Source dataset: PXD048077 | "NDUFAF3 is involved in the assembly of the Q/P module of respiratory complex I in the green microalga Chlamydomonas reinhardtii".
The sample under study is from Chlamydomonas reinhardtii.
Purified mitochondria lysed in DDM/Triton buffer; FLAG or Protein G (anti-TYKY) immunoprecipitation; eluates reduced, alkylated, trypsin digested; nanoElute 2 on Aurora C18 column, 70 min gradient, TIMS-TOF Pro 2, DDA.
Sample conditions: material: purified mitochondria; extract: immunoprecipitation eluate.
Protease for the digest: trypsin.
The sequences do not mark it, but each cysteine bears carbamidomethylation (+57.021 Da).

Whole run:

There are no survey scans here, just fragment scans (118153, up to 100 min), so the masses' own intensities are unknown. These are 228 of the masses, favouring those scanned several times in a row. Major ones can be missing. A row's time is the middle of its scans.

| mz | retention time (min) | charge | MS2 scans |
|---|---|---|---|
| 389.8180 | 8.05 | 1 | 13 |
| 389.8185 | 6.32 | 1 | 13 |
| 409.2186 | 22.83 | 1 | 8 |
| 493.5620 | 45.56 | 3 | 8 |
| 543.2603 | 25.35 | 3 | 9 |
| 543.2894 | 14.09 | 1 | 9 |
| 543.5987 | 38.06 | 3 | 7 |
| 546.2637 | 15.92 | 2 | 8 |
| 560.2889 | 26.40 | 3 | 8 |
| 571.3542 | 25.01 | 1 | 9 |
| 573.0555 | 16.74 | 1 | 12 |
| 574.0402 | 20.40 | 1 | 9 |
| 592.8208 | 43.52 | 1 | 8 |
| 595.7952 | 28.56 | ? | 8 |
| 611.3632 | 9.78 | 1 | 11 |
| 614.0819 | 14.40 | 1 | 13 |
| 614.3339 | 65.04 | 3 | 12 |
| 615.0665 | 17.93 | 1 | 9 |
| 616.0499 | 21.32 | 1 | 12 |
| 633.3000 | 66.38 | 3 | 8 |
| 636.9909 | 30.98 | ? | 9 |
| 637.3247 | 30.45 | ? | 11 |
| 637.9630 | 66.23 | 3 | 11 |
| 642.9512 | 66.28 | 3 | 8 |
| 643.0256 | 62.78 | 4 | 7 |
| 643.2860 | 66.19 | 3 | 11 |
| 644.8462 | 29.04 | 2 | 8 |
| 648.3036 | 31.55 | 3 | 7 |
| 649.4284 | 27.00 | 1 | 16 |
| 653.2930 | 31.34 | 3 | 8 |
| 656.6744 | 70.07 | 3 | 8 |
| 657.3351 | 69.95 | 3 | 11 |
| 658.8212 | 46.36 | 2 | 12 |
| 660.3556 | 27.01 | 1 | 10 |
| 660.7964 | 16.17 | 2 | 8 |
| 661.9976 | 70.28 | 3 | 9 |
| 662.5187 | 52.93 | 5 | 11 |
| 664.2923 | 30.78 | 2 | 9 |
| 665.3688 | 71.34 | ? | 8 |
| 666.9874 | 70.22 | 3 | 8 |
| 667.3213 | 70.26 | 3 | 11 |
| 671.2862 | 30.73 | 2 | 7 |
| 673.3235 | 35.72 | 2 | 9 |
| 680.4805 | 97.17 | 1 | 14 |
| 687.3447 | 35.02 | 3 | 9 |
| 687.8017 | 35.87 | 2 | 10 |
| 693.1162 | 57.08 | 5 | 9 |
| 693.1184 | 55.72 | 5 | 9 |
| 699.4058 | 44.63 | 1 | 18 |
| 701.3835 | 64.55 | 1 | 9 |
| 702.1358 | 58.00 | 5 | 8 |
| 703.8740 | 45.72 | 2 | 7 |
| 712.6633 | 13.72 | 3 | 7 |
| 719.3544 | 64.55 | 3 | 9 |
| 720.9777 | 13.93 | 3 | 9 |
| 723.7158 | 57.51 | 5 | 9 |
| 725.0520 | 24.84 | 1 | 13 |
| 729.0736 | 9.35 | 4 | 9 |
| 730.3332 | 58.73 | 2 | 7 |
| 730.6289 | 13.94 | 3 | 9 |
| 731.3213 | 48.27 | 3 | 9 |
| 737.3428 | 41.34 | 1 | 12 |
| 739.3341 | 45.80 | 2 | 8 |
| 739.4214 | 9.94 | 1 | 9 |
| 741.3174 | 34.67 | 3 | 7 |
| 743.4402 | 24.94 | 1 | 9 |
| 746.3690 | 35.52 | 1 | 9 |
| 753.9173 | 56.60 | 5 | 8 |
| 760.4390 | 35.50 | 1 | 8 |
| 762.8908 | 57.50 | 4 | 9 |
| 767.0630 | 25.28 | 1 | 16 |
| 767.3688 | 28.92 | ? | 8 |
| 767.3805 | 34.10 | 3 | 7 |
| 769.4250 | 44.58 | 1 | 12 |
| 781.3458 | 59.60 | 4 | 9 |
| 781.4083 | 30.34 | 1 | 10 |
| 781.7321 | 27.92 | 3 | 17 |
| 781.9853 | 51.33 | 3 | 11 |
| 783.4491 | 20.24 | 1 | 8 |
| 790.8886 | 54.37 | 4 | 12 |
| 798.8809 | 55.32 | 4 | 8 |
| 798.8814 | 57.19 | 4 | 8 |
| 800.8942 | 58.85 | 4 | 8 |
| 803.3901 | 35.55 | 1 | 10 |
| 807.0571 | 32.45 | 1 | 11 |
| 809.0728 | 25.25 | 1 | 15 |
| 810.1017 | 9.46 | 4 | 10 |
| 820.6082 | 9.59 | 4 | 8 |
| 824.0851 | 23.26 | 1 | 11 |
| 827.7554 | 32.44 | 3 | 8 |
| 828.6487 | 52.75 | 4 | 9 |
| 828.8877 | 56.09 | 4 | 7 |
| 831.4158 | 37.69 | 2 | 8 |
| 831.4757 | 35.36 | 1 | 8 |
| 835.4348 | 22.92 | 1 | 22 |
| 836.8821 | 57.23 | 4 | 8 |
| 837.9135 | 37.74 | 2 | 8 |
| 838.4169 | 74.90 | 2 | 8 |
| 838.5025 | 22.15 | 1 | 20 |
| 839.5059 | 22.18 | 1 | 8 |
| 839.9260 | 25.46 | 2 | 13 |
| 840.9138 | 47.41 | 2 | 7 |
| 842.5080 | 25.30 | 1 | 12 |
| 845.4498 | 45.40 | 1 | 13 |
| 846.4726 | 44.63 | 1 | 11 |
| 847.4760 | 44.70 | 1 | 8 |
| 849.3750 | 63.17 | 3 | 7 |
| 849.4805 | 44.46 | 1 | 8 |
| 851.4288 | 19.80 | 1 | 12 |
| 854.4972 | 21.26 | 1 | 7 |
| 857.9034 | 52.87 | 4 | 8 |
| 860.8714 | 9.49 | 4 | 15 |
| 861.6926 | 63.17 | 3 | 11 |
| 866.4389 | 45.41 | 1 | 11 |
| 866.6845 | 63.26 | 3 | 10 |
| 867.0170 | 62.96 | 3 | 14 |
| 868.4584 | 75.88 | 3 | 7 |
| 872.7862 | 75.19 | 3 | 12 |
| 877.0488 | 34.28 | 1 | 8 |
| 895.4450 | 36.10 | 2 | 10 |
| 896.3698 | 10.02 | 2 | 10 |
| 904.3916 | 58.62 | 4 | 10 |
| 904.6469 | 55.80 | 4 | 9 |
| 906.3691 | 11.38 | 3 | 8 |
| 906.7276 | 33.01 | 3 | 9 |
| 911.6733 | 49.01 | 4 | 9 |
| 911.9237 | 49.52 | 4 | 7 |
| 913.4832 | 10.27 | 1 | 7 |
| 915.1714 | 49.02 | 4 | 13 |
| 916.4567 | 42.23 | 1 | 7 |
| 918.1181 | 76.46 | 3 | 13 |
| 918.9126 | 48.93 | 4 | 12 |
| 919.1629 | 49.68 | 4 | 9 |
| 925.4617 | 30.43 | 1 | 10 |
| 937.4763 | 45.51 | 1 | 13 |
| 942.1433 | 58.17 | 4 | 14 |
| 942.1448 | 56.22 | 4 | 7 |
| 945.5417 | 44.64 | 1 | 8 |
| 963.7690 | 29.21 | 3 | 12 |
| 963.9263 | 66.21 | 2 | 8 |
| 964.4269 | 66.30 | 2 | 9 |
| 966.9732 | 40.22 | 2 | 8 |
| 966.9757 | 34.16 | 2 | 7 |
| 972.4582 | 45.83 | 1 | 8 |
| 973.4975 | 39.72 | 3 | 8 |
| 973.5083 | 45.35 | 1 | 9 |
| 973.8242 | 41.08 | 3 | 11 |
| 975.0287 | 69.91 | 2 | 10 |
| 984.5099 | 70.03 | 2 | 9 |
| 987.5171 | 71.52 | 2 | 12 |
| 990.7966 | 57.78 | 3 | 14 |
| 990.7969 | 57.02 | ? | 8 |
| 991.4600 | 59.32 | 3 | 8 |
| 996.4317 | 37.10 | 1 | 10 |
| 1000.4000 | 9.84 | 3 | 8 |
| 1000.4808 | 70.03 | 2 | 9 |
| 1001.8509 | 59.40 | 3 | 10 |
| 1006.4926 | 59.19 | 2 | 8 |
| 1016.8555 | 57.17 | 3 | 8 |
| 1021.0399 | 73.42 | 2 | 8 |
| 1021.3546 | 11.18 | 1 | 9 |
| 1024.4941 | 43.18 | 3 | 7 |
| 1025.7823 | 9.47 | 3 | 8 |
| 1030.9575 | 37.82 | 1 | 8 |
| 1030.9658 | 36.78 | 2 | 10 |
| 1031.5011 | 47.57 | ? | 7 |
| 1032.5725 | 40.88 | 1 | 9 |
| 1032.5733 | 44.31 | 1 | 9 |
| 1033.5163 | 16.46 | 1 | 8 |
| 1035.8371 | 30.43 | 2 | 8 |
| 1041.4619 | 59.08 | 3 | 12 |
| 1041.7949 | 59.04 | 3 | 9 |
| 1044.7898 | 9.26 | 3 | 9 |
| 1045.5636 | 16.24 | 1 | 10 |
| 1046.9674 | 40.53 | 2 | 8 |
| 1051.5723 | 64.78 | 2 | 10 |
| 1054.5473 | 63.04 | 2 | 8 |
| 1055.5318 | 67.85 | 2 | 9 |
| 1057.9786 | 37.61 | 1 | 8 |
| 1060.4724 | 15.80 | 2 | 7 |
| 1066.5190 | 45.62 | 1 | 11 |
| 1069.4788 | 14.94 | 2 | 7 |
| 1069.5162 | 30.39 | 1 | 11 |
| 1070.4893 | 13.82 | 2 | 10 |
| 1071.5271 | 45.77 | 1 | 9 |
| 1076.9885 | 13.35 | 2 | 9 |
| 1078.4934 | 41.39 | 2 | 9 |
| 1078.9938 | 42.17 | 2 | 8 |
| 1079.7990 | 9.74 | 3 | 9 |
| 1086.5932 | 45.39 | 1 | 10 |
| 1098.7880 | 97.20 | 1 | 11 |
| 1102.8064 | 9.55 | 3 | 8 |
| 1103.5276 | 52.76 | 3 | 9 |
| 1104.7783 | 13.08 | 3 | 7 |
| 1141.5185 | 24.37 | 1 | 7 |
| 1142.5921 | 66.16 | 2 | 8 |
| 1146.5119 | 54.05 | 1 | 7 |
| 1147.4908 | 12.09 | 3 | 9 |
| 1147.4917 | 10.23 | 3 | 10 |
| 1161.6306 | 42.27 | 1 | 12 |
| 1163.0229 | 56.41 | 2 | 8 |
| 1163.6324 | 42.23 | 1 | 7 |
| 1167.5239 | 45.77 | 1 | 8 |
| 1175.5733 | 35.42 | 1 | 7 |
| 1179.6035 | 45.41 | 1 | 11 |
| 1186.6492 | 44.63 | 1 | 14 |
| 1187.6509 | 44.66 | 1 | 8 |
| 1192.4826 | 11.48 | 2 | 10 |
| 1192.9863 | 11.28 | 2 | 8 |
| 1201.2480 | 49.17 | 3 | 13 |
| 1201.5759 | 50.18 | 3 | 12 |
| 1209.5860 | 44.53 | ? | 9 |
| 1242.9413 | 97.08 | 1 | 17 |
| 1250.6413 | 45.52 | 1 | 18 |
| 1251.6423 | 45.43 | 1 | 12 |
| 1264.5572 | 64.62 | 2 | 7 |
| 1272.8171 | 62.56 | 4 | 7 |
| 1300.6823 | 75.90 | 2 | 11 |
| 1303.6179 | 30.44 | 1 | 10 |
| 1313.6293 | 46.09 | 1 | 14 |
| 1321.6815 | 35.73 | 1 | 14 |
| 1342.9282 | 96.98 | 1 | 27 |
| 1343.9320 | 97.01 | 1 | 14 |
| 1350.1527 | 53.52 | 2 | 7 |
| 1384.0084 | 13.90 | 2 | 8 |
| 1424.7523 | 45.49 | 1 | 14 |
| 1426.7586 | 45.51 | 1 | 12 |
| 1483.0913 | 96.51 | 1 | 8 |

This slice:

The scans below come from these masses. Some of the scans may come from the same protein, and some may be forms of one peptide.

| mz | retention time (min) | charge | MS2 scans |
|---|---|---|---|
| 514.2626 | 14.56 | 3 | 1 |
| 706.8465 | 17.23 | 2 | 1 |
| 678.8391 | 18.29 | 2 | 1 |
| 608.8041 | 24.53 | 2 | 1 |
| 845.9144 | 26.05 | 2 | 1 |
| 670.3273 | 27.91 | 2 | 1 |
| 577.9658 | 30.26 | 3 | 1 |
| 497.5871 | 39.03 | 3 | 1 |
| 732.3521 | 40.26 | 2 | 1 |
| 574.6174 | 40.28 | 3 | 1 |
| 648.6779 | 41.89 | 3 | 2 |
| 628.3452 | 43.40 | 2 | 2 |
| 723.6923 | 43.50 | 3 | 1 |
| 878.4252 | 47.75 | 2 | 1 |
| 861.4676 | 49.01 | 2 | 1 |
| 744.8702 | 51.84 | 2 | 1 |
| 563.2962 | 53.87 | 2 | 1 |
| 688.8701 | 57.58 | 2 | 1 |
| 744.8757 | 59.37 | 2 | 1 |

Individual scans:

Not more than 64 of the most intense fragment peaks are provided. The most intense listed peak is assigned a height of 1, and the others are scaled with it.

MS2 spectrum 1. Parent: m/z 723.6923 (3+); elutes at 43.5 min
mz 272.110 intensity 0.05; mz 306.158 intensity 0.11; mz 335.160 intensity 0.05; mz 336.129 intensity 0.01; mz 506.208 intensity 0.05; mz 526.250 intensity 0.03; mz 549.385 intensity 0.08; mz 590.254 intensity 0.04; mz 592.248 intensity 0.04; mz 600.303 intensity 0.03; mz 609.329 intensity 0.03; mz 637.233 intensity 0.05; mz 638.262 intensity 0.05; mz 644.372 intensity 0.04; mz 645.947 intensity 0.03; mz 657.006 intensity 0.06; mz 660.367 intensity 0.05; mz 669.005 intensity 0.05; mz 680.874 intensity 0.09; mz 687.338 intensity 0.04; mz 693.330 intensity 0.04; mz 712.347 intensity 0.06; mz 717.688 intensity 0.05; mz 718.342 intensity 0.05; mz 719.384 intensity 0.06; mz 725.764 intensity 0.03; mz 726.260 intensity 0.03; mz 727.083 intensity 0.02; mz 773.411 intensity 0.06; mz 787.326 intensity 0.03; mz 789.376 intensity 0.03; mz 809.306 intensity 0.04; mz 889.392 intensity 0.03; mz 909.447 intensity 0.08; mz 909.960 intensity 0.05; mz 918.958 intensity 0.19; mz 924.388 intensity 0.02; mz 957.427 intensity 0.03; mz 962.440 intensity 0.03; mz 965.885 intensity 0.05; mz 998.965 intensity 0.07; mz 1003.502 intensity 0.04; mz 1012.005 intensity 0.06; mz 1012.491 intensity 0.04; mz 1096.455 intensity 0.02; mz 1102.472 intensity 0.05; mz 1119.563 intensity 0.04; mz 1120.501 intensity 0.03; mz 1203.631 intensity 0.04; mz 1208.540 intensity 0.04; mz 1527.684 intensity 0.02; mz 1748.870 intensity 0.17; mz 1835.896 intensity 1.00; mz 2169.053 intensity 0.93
Leading candidate: FWSDTGDLKGTSTEEQLVR (90%)
Peak assignments: a2 at 306.158 | y5 at 644.372 | y12(2+) at 680.874 | precursor-H2O(3+) at 717.688 | y6 at 773.411 | b7 at 809.306 | y17-H2O(2+) at 909.447 | y10 at 1119.563 | y16 at 1748.870 | y17 at 1835.896 | precursor at 2169.053

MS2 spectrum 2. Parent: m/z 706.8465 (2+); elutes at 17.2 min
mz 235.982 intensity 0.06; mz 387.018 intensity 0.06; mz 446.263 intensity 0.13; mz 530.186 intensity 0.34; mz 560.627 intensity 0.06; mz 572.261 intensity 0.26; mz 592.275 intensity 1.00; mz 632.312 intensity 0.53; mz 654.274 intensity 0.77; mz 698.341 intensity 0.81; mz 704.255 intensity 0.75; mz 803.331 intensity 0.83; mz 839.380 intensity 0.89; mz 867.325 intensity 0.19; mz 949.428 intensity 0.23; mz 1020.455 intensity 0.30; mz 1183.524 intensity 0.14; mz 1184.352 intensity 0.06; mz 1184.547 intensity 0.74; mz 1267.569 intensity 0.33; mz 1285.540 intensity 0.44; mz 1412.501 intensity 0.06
Leading candidate: KTYADMAGEEVAK (90%)
Peak assignments: y4 at 446.263 | y11(2+) at 592.275 | y9 at 949.428 | y10 at 1020.455 | y11 at 1183.524 | y12-NH3 at 1267.569

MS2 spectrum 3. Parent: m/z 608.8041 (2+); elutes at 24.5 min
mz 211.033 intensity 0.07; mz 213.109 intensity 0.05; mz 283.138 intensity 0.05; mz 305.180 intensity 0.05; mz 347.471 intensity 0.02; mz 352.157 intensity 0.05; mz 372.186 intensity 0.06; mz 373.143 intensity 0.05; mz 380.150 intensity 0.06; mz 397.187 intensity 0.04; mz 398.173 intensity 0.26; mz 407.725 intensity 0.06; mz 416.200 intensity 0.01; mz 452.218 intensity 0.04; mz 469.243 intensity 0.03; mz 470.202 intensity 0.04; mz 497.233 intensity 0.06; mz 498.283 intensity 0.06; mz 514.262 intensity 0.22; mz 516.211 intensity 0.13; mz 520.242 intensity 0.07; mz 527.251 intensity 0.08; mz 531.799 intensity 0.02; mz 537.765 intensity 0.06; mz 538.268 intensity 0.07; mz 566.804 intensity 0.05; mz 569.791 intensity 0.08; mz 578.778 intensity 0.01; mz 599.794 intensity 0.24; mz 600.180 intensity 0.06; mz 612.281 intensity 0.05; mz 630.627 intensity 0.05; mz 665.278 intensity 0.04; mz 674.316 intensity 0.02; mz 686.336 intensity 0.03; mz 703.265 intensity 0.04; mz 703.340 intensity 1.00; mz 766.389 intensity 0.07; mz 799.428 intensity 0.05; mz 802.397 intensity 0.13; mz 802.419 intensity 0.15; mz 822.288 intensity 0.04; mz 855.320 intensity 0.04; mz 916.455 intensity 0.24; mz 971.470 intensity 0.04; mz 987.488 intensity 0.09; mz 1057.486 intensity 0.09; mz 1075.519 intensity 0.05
Leading candidate: AASANVPDWASK (99%)
Peak assignments: b4-H2O at 283.138 | y3 at 305.180 | internal-SANV at 372.186 | b5-H2O at 397.187 | internal-PDWA at 470.202 | b6-NH3 at 497.233 | b6 at 514.262 | y10(2+) at 537.765 | precursor-H2O(2+) at 599.794 | y6 at 703.340 | y8 at 916.455 | y9 at 987.488 | y10-NH3 at 1057.486

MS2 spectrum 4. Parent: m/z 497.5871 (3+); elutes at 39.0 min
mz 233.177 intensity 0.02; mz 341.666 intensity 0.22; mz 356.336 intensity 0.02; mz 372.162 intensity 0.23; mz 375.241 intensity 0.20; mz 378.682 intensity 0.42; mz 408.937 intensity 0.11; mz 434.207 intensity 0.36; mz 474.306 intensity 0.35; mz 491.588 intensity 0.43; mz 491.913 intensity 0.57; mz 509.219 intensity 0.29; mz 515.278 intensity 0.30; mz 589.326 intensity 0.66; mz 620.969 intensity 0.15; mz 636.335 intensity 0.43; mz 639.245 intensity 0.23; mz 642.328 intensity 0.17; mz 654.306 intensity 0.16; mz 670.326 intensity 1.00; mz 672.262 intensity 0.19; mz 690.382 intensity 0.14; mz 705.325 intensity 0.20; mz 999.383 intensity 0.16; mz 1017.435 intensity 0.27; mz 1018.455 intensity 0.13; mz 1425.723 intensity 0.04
Leading candidate: GYAHLQMTDVISR (90%)
Peak assignments: internal-YAH at 372.162 | y3 at 375.241 | y4 at 474.306 | precursor-H2O(3+) at 491.588 | precursor-NH3(3+) at 491.913 | b9(2+) at 509.219 | y5 at 589.326 | a6 at 642.328 | b6 at 670.326 | y6 at 690.382 | b9 at 1017.435

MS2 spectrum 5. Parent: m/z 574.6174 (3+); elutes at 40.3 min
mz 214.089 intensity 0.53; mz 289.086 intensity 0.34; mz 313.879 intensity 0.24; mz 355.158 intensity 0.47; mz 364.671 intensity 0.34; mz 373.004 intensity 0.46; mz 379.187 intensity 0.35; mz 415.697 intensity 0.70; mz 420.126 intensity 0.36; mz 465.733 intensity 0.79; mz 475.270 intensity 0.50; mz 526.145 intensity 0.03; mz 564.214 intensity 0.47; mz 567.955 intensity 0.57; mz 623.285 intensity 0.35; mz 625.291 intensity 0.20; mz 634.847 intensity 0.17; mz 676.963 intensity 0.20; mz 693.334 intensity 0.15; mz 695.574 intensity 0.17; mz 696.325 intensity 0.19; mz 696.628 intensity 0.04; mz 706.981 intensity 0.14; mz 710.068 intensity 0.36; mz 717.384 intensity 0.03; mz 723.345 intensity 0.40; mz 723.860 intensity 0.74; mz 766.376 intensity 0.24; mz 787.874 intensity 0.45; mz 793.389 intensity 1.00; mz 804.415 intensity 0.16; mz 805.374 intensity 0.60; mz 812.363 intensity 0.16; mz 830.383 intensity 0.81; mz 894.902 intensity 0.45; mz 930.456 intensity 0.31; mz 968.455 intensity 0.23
Leading candidate: LYTE(-h2o)GFHVPAGETYR (20%) or LYT(-h2o)EGFHVPAGETYR (15%)
The fragments leave the site open.
Peak assignments for the leading candidate: b7(2+) at 415.697 | y5 at 625.291 | b6 at 693.334 | y6 at 696.325 | y13(2+) at 723.345 | y7 at 793.389 | b7-H2O at 812.363 | b7 at 830.383

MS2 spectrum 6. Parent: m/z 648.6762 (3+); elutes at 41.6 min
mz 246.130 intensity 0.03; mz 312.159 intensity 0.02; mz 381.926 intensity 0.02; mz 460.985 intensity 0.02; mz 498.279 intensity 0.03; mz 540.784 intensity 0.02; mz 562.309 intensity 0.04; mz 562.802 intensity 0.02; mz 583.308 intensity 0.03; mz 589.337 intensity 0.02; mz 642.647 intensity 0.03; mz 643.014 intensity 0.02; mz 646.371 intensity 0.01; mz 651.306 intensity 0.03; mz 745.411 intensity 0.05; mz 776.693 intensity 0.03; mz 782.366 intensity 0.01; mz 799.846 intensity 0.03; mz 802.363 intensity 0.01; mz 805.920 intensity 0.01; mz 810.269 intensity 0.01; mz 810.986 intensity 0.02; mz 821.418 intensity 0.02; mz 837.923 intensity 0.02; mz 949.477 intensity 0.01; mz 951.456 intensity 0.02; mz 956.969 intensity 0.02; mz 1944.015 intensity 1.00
Leading candidate: IRSPGYAHLQMTDVISR (90%)
Peak assignments: b9(2+) at 498.279 | b10(2+) at 562.309 | y5 at 589.337 | precursor-NH3(3+) at 643.014 | b7 at 745.411 | y7 at 821.418 | y15(2+) at 837.923 | y8 at 949.477

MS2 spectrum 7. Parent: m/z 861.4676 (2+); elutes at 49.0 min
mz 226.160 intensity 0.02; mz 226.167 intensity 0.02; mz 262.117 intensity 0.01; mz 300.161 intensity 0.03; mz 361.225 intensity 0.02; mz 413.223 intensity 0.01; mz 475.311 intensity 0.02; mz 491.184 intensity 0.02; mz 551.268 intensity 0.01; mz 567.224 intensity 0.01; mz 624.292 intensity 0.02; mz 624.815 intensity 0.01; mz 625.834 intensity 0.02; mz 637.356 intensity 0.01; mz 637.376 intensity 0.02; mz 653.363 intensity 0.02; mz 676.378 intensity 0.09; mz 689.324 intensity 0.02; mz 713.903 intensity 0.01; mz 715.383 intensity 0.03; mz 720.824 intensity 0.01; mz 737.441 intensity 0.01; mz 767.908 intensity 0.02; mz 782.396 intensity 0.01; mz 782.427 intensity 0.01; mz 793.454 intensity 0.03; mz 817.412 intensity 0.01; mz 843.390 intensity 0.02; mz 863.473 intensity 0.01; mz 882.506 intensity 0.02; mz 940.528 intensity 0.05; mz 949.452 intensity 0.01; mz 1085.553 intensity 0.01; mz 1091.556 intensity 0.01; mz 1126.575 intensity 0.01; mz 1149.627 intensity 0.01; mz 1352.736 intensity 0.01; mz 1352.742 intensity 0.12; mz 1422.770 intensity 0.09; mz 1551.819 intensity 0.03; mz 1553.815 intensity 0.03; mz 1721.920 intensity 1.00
Leading candidate: AVEAPKGEFGVYLVSR (99%)
Peak assignments: b3 at 300.161 | y3 at 361.225 | b12(2+) at 624.815 | y5 at 637.376 | b7 at 653.363 | y12(2+) at 676.378 | y14-NH3(2+) at 767.908 | b8 at 782.396 | y7 at 793.454 | y8 at 940.528 | b11 at 1085.553 | y10 at 1126.575 | y13 at 1422.770 | y14 at 1551.819 | precursor at 1721.920

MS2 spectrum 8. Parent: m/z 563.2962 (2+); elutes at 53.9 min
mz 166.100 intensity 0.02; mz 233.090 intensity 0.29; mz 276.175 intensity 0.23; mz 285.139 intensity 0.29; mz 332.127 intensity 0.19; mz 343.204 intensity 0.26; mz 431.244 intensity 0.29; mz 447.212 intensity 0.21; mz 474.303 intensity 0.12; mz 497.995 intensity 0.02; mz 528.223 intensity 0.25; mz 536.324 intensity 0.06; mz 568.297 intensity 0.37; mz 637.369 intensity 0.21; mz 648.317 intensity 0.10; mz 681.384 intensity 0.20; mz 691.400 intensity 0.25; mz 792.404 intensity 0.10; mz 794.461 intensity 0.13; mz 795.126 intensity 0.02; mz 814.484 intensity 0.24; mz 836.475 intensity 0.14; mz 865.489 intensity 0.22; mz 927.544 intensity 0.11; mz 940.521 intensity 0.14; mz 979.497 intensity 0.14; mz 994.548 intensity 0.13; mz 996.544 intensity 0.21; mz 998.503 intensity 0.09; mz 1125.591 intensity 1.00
Leading candidate: MEALIHHFK (99%)
Peak assignments: b3 at 332.127 | y3 at 431.244 | y4 at 568.297 | y5 at 681.384 | y6 at 794.461 | y7 at 865.489 | b8 at 979.497 | y8 at 994.548 | precursor at 1125.591

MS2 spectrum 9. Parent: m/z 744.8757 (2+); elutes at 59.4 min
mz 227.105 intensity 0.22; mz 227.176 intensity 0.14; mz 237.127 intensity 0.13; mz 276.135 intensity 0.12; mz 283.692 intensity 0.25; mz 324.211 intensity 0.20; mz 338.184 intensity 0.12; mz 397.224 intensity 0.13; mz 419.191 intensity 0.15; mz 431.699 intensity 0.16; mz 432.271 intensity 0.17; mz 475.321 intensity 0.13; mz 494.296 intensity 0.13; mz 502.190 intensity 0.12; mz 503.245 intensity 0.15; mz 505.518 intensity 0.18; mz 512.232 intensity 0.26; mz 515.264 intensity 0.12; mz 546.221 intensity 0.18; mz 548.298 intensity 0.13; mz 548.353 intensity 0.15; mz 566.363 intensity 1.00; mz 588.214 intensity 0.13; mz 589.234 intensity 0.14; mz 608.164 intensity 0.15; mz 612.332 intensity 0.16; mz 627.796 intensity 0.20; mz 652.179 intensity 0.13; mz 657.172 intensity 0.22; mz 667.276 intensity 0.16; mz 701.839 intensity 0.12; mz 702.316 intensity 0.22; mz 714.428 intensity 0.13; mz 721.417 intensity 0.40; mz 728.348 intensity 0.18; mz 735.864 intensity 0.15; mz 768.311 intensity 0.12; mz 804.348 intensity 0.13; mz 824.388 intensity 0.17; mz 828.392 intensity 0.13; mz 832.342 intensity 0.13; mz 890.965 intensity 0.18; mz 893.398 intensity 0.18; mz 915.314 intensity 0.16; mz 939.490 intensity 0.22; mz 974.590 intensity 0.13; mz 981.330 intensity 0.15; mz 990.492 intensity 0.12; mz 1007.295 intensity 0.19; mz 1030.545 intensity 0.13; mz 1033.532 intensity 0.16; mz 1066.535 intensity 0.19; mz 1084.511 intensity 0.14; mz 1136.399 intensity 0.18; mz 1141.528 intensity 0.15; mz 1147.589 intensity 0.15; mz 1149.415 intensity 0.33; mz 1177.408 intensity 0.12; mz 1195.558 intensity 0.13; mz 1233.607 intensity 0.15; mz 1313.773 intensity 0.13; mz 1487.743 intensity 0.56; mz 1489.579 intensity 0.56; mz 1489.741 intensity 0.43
Leading candidate: FGAFEN(deam)TVQAIYK (45%)
Peak assignments: b3 at 276.135 | y4 at 494.296 | b6 at 667.276 | y6 at 721.417 | precursor-H2O(2+) at 735.864 | b7 at 768.311 | y9 at 1066.535

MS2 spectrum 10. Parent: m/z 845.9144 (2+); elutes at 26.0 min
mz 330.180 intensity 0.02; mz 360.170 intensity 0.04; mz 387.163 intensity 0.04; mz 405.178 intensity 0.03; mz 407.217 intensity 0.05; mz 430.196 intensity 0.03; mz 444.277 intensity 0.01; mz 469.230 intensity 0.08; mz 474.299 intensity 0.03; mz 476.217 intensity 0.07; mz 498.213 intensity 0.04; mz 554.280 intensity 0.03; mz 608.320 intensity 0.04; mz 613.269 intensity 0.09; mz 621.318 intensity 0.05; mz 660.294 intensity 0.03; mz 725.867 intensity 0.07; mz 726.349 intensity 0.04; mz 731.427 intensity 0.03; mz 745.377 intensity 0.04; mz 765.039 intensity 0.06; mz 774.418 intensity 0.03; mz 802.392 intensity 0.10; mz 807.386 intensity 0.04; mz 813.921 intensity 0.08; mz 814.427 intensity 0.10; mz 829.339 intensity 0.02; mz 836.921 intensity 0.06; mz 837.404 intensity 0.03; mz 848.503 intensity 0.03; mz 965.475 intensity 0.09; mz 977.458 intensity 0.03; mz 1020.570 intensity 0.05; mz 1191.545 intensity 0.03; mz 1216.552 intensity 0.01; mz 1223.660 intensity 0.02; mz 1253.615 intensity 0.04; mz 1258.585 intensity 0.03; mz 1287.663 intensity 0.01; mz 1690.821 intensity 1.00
Leading candidate: SPGYAHLQM(ox)TDVISR (99%)
Peak assignments: b4-H2O at 387.163 | b4 at 405.178 | y4 at 474.299 | b5 at 476.217 | y10(2+) at 608.320 | b6 at 613.269 | b7 at 726.349 | y14(2+) at 802.392 | precursor-H2O(2+) at 836.921 | y7 at 837.404 | y8 at 965.475 | precursor at 1690.821

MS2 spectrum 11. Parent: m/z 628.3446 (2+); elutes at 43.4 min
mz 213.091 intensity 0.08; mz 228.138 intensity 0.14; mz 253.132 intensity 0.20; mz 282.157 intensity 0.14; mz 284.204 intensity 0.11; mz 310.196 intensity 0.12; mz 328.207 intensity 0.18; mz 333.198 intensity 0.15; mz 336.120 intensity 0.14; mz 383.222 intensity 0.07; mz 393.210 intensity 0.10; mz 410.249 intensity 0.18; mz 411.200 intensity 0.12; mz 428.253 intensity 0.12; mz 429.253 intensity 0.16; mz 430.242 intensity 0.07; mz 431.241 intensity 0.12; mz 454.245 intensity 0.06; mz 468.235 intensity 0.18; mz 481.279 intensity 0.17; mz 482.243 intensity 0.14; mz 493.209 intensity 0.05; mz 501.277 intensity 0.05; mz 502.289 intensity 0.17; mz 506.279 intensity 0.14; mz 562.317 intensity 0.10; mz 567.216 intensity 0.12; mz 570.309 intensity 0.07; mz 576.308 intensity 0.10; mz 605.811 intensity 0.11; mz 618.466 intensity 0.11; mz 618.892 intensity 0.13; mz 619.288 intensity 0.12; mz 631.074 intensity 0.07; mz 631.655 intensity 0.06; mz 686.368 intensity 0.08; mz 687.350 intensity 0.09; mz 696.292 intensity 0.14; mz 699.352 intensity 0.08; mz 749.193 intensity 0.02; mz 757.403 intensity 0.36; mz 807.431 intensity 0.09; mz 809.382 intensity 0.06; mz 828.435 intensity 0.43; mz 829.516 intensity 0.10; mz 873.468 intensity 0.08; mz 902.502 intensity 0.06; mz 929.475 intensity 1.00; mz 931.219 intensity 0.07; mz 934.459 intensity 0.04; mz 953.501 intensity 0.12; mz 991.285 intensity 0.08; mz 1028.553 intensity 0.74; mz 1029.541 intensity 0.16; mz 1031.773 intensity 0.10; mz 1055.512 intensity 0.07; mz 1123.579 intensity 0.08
Leading candidate: NIVTAAANAPWK (99%)
Peak assignments: b2 at 228.138 | y2 at 333.198 | b4 at 428.253 | y3 at 430.242 | b5-H2O at 481.279 | y4 at 501.277 | y11-H2O(2+) at 562.317 | y6 at 686.368 | y7 at 757.403 | y8 at 828.435 | y9 at 929.475 | y10 at 1028.553

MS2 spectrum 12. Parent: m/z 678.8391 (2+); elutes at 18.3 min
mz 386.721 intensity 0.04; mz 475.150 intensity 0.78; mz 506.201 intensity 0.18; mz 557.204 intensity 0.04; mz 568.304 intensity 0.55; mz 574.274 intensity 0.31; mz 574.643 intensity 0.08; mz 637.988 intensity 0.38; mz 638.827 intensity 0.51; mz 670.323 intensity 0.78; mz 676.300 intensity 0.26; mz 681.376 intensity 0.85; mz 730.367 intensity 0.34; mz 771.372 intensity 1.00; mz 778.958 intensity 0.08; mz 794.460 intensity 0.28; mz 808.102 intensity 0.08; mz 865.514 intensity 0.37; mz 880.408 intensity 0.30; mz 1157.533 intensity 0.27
Relative to scan 8, the neutral mass is about 231.09 Da heavier. The peaks in common include scan 8's y4, y5 and y6.
Leading candidate: QSM(ox)EALIHHFK (90%)
Peak assignments: b4-NH3 at 475.150 | y4 at 568.304 | precursor-NH3(2+) at 670.323 | b6 at 676.300 | y5 at 681.376 | b7-H2O at 771.372 | y6 at 794.460 | y7 at 865.514

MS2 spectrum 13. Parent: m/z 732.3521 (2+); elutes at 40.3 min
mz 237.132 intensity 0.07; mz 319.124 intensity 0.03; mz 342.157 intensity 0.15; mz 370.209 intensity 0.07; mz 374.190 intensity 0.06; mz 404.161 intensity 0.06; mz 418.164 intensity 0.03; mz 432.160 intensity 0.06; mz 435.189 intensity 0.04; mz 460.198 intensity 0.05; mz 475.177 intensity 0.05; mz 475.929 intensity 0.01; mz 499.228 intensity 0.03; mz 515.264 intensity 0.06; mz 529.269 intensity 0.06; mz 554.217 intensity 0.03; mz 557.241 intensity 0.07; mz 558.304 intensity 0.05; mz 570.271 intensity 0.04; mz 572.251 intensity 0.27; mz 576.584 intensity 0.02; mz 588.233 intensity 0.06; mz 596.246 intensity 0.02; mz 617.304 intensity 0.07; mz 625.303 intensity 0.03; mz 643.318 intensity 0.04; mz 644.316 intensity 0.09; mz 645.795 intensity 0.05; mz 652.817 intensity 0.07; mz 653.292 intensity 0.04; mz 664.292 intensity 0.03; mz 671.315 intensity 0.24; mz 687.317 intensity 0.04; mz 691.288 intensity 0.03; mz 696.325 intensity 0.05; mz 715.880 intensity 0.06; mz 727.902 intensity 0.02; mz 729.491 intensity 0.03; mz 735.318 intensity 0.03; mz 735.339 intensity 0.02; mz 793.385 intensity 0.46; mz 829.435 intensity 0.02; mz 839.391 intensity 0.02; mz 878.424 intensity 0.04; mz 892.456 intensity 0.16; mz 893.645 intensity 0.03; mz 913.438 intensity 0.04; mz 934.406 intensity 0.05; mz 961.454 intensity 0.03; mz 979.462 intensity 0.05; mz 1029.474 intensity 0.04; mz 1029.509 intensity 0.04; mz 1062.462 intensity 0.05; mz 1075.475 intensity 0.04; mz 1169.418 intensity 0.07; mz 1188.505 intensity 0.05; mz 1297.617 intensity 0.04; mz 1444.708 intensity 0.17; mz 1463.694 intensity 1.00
Leading candidate: TEGFHVPAGETYR (99%)
Peak assignments: internal-GFH at 342.157 | b4 at 435.189 | y9(2+) at 515.264 | b5 at 572.251 | y11(2+) at 617.304 | y5 at 625.303 | a6 at 643.318 | b6-H2O at 653.292 | b6 at 671.315 | y6 at 696.325 | y7 at 793.385 | b8 at 839.391 | b9-H2O at 878.424 | y8 at 892.456 | y9 at 1029.509 | precursor at 1463.694

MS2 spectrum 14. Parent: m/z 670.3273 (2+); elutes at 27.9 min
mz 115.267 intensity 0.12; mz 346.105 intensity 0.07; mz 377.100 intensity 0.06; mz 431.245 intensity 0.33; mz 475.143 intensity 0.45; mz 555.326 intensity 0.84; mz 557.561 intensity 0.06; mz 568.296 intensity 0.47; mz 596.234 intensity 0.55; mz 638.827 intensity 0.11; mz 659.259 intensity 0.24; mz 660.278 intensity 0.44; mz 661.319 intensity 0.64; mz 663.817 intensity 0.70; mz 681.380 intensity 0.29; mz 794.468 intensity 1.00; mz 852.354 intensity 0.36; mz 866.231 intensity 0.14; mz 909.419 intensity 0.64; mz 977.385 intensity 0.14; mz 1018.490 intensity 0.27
Against scan 12, the neutral mass is about 17.02 Da lighter. Recurring here: scan 12's y4, y5 and y6.
Leading candidate: (pyro)-QSM(ox)EALIHHFK (99%)
Peak assignments: b3 at 346.105 | y3 at 431.245 | b4 at 475.143 | y4 at 568.296 | b6 at 659.259 | precursor-H2O(2+) at 661.319 | y5 at 681.380 | y6 at 794.468 | b8 at 909.419

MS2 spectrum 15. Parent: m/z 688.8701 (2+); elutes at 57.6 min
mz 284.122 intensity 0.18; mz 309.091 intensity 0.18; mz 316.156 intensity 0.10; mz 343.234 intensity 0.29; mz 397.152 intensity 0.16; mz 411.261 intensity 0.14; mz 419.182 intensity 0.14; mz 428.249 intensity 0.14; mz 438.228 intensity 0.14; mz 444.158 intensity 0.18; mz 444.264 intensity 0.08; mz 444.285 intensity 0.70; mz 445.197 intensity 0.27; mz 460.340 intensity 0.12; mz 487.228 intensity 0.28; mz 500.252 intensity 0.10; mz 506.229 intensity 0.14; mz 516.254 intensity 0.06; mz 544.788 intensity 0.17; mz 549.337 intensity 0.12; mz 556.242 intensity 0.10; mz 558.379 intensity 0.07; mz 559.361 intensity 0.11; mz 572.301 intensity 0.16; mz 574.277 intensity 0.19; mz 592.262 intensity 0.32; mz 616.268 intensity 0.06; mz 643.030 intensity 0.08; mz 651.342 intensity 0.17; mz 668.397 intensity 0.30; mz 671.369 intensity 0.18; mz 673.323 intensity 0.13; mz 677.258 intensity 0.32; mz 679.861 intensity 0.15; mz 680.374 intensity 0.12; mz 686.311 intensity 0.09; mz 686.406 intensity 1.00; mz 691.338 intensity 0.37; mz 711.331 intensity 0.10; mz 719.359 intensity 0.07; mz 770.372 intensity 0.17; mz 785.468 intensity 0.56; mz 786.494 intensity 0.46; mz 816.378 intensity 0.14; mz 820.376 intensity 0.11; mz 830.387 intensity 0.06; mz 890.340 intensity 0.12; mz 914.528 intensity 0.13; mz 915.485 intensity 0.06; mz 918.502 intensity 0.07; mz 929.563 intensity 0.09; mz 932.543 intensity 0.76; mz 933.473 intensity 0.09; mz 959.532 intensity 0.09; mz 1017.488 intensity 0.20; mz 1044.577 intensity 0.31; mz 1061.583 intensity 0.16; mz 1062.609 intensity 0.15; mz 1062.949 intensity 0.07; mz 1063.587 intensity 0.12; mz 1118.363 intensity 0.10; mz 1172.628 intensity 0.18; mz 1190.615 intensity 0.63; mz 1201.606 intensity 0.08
Leading candidate: SVEEFVELTPVK (99%)
Peak assignments: b3 at 316.156 | y3 at 343.234 | internal-LTPV at 411.261 | y4 at 444.285 | b4 at 445.197 | b5 at 592.262 | y6-H2O at 668.397 | b6-H2O at 673.323 | precursor-H2O(2+) at 679.861 | y6 at 686.406 | b6 at 691.338 | y7 at 785.468 | b7 at 820.376 | y8-H2O at 914.528 | y8 at 932.543 | b8 at 933.473 | y9-NH3 at 1044.577 | y9 at 1061.583 | y10-H2O at 1172.628 | y10 at 1190.615

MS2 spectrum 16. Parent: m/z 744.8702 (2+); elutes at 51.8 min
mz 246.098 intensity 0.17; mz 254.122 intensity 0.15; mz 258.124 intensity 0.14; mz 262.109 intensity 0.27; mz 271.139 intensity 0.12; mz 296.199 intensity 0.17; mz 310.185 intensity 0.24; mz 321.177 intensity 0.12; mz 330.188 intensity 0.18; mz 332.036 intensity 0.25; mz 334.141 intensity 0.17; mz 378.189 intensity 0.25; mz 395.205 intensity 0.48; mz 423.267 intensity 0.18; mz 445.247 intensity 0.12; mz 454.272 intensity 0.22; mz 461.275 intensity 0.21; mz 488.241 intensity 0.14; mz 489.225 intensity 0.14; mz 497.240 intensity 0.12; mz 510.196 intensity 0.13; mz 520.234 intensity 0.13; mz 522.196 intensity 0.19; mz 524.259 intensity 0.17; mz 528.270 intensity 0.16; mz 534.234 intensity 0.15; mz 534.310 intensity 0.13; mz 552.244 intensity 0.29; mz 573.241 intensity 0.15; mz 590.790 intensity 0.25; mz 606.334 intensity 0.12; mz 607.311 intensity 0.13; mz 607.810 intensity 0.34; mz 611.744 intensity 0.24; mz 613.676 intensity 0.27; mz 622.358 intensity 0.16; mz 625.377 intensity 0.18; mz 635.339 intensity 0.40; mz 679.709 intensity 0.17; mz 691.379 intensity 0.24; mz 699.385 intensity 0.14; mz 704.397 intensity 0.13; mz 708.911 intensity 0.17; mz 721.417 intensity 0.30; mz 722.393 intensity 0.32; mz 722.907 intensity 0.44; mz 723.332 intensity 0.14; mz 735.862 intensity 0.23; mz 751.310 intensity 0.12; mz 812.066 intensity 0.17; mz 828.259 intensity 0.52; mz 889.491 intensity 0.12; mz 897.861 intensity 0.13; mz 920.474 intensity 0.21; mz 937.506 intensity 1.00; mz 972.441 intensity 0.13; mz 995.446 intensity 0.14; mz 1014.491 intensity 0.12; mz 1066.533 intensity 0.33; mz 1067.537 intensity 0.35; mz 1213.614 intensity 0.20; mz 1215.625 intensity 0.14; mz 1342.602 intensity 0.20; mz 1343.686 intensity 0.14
Leading candidate: FGAFEN(deam)TVQAIYK (85%)
Peak assignments: b3-H2O at 258.124 | y3 at 423.267 | b5-H2O at 534.234 | b5 at 552.244 | y10(2+) at 607.311 | y5 at 622.358 | y6-NH3 at 704.397 | y6 at 721.417 | precursor-H2O(2+) at 735.862 | y8-NH3 at 920.474 | y8 at 937.506 | b9 at 995.446 | y9 at 1066.533 | y9 iso1 at 1067.537 | y10 at 1213.614

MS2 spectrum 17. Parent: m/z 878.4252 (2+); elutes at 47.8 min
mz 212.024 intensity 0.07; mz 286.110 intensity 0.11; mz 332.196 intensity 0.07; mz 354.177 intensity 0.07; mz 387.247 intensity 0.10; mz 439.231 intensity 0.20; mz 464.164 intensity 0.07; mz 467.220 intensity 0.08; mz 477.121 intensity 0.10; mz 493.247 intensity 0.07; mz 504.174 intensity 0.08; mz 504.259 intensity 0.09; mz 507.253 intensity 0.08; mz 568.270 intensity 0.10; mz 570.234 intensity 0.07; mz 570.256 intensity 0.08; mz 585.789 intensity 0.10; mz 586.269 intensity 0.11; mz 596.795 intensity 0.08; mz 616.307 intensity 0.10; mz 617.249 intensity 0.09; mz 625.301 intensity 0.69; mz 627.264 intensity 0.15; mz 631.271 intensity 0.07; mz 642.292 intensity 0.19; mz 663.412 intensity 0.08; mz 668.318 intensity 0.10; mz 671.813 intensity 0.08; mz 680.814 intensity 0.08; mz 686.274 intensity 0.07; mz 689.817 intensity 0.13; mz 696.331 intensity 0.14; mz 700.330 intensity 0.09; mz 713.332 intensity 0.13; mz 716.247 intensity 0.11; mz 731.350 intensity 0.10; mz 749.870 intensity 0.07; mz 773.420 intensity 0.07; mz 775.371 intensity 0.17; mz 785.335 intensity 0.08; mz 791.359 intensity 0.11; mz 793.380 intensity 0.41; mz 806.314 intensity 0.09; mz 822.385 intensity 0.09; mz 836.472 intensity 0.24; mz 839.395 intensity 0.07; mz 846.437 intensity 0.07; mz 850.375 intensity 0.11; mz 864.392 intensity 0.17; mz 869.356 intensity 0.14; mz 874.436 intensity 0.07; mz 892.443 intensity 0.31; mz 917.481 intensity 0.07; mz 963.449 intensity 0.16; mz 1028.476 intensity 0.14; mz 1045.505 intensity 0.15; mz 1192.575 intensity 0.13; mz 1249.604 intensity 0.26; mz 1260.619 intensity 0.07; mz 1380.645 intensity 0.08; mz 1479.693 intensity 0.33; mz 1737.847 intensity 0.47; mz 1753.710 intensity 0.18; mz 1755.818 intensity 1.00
Compared with scan 13, the neutral mass is about 292.15 Da heavier. Recurring here: that scan's y5, y6, y7 and y8. Moved by the same mass: scan 13's b5 to 864.392 (b7 here), b6 to 963.449 (b8 here).
Leading candidate: LYTEGFH(ox)VPAGETYR (90%)
Peak assignments: y3 at 439.231 | b4 at 507.253 | y4 at 568.270 | b11-H2O(2+) at 585.789 | y10(2+) at 596.795 | y11-H2O(2+) at 616.307 | y5 at 625.301 | y12-H2O(2+) at 680.814 | y12(2+) at 689.817 | y6 at 696.331 | y13-H2O(2+) at 731.350 | y7-H2O at 775.371 | b14(2+) at 791.359 | y7 at 793.380 | b7 at 864.392 | y8-H2O at 874.436 | y8 at 892.443 | b8 at 963.449 | y9-NH3 at 1028.476 | y9 at 1045.505 | y10 at 1192.575 | y11 at 1249.604 | y13 at 1479.693

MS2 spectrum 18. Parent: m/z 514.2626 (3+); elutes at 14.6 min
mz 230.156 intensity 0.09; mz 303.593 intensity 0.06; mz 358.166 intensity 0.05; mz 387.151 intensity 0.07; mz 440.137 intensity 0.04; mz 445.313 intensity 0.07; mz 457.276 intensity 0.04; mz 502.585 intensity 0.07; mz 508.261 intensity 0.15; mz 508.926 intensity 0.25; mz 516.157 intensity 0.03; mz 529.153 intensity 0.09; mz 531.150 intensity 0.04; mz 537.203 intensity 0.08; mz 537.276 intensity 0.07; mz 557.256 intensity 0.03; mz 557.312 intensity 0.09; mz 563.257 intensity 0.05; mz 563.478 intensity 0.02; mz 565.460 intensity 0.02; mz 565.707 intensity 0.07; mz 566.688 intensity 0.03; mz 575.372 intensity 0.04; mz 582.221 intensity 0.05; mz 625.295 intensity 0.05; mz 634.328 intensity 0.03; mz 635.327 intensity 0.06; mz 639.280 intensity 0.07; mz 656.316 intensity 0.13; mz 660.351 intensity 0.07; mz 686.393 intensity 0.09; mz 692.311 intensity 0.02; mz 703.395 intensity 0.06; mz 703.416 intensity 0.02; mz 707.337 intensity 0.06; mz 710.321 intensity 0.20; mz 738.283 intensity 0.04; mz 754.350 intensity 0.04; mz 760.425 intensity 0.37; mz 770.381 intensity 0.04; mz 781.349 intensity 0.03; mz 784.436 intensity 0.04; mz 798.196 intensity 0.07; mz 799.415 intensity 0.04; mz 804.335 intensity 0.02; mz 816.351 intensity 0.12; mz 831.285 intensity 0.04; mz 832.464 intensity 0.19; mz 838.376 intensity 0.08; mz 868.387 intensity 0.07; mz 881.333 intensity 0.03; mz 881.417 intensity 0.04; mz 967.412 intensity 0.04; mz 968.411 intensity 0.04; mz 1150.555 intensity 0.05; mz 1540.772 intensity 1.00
Leading candidate: KTYADMAGEEVAKK (90%)
Peak assignments: internal-AGEE at 387.151 | y4 at 445.313 | precursor-H2O(3+) at 508.261 | y12(2+) at 656.316 | b6-H2O at 692.311 | y6 at 703.395 | b6 at 710.321 | y7 at 760.425 | b7 at 781.349 | b8 at 838.376 | b9 at 967.412 | b9 iso1 at 968.411 | precursor at 1540.772

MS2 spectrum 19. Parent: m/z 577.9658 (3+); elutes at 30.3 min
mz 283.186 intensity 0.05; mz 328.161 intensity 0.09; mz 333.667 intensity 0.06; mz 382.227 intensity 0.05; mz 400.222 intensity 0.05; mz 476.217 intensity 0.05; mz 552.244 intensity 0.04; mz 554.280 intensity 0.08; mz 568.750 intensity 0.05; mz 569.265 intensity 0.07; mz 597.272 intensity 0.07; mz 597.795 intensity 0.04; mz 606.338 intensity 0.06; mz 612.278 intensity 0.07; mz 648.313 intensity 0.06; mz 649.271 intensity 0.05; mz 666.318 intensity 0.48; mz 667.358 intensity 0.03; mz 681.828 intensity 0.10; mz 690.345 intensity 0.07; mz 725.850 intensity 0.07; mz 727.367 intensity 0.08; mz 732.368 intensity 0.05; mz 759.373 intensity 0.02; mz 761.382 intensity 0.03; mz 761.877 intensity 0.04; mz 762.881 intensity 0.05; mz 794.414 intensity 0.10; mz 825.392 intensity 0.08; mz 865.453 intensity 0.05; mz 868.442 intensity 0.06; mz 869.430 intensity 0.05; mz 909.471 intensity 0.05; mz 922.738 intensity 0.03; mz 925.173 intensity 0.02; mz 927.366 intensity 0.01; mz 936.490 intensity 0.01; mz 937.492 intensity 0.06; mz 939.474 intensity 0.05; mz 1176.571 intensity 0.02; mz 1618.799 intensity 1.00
Leading candidate: LPAAWQEAAKPGSSYR (99%)
Peak assignments: y6(2+) at 333.667 | internal-EAAK at 400.222 | y5-NH3 at 552.244 | y5 at 569.265 | y6-H2O at 648.313 | y6 at 666.318 | b6 at 667.358 | y12-NH3(2+) at 681.828 | y12(2+) at 690.345 | y13(2+) at 725.850 | y14(2+) at 761.382 | y14(2+) iso1 at 761.877 | y7 at 794.414 | y8 at 865.453 | y9 at 936.490 | y11-NH3 at 1176.571 | y15 at 1618.799

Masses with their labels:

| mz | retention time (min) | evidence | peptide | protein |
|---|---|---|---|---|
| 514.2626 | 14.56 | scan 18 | KTYADMAGEEVAKK | CR057 protein (Q84X74) |
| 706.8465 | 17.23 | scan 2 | KTYADMAGEEVAK | CR057 protein (Q84X74) |
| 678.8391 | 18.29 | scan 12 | QSM(ox)EALIHHFK | NADH dehydrogenase subunit 7 (Q6V9A8) |
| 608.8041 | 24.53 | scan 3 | AASANVPDWASK | EF-hand domain-containing protein (A8IRG0) |
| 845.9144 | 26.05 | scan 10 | SPGYAHLQM(ox)TDVISR | NADH dehydrogenase subunit 7 (Q6V9A8) |
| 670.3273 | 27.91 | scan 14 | (pyro)-QSM(ox)EALIHHFK | NADH dehydrogenase subunit 7 (Q6V9A8) |
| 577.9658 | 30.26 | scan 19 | LPAAWQEAAKPGSSYR | EF-hand domain-containing protein (A8IRG0) |
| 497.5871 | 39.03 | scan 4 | GYAHLQMTDVISR | NADH dehydrogenase subunit 7 (Q6V9A8) |
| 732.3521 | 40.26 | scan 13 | TEGFHVPAGETYR | NADH dehydrogenase subunit 7 (Q6V9A8) |
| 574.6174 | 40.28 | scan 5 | LYTE(-h2o)GFHVPAGETYR (only a guess) | NADH dehydrogenase subunit 7 (Q6V9A8), if the peptide is right |
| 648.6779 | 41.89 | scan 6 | IRSPGYAHLQMTDVISR | NADH dehydrogenase subunit 7 (Q6V9A8) |
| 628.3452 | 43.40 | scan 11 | NIVTAAANAPWK | EF-hand domain-containing protein (A8IRG0) |
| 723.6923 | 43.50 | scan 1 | FWSDTGDLKGTSTEEQLVR | EF-hand domain-containing protein (A8IRG0) |
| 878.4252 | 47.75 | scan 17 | LYTEGFH(ox)VPAGETYR | NADH dehydrogenase subunit 7 (Q6V9A8) |
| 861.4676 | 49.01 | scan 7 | AVEAPKGEFGVYLVSR | NADH dehydrogenase subunit 7 (Q6V9A8) |
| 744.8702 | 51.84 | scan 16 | FGAFEN(deam)TVQAIYK | CR057 protein (Q84X74) |
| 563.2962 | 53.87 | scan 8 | MEALIHHFK | NADH dehydrogenase subunit 7 (Q6V9A8) |
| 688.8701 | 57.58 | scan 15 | SVEEFVELTPVK | EF-hand domain-containing protein (A8IRG0) |
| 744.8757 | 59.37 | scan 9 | FGAFEN(deam)TVQAIYK (only a guess) | CR057 protein (Q84X74), if the peptide is right |

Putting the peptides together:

- Scans 1, 3, 11, 15 and 19: 5 peptides of EF-hand domain-containing protein (CHLRE_03g184250v5, A8IRG0). These scans cover residues 32-59 and 116-158 of its 241 residues.
- Scans 2, 16 and 18: 3 peptides of CR057 protein (CHLRE_03g172300v5, Q84X74). These scans cover residues 143-156 and 232-244 of its 351 residues. Scan 9 may belong here too.
- Scans 4, 6, 7, 8, 10, 12, 13, 14 and 17: 8 peptides of NADH dehydrogenase subunit 7 (CHLRE_09g405850v5, Q6V9A8). These scans cover residues 377-418 and 428-444 of its 467 residues. Scan 5 may belong here too.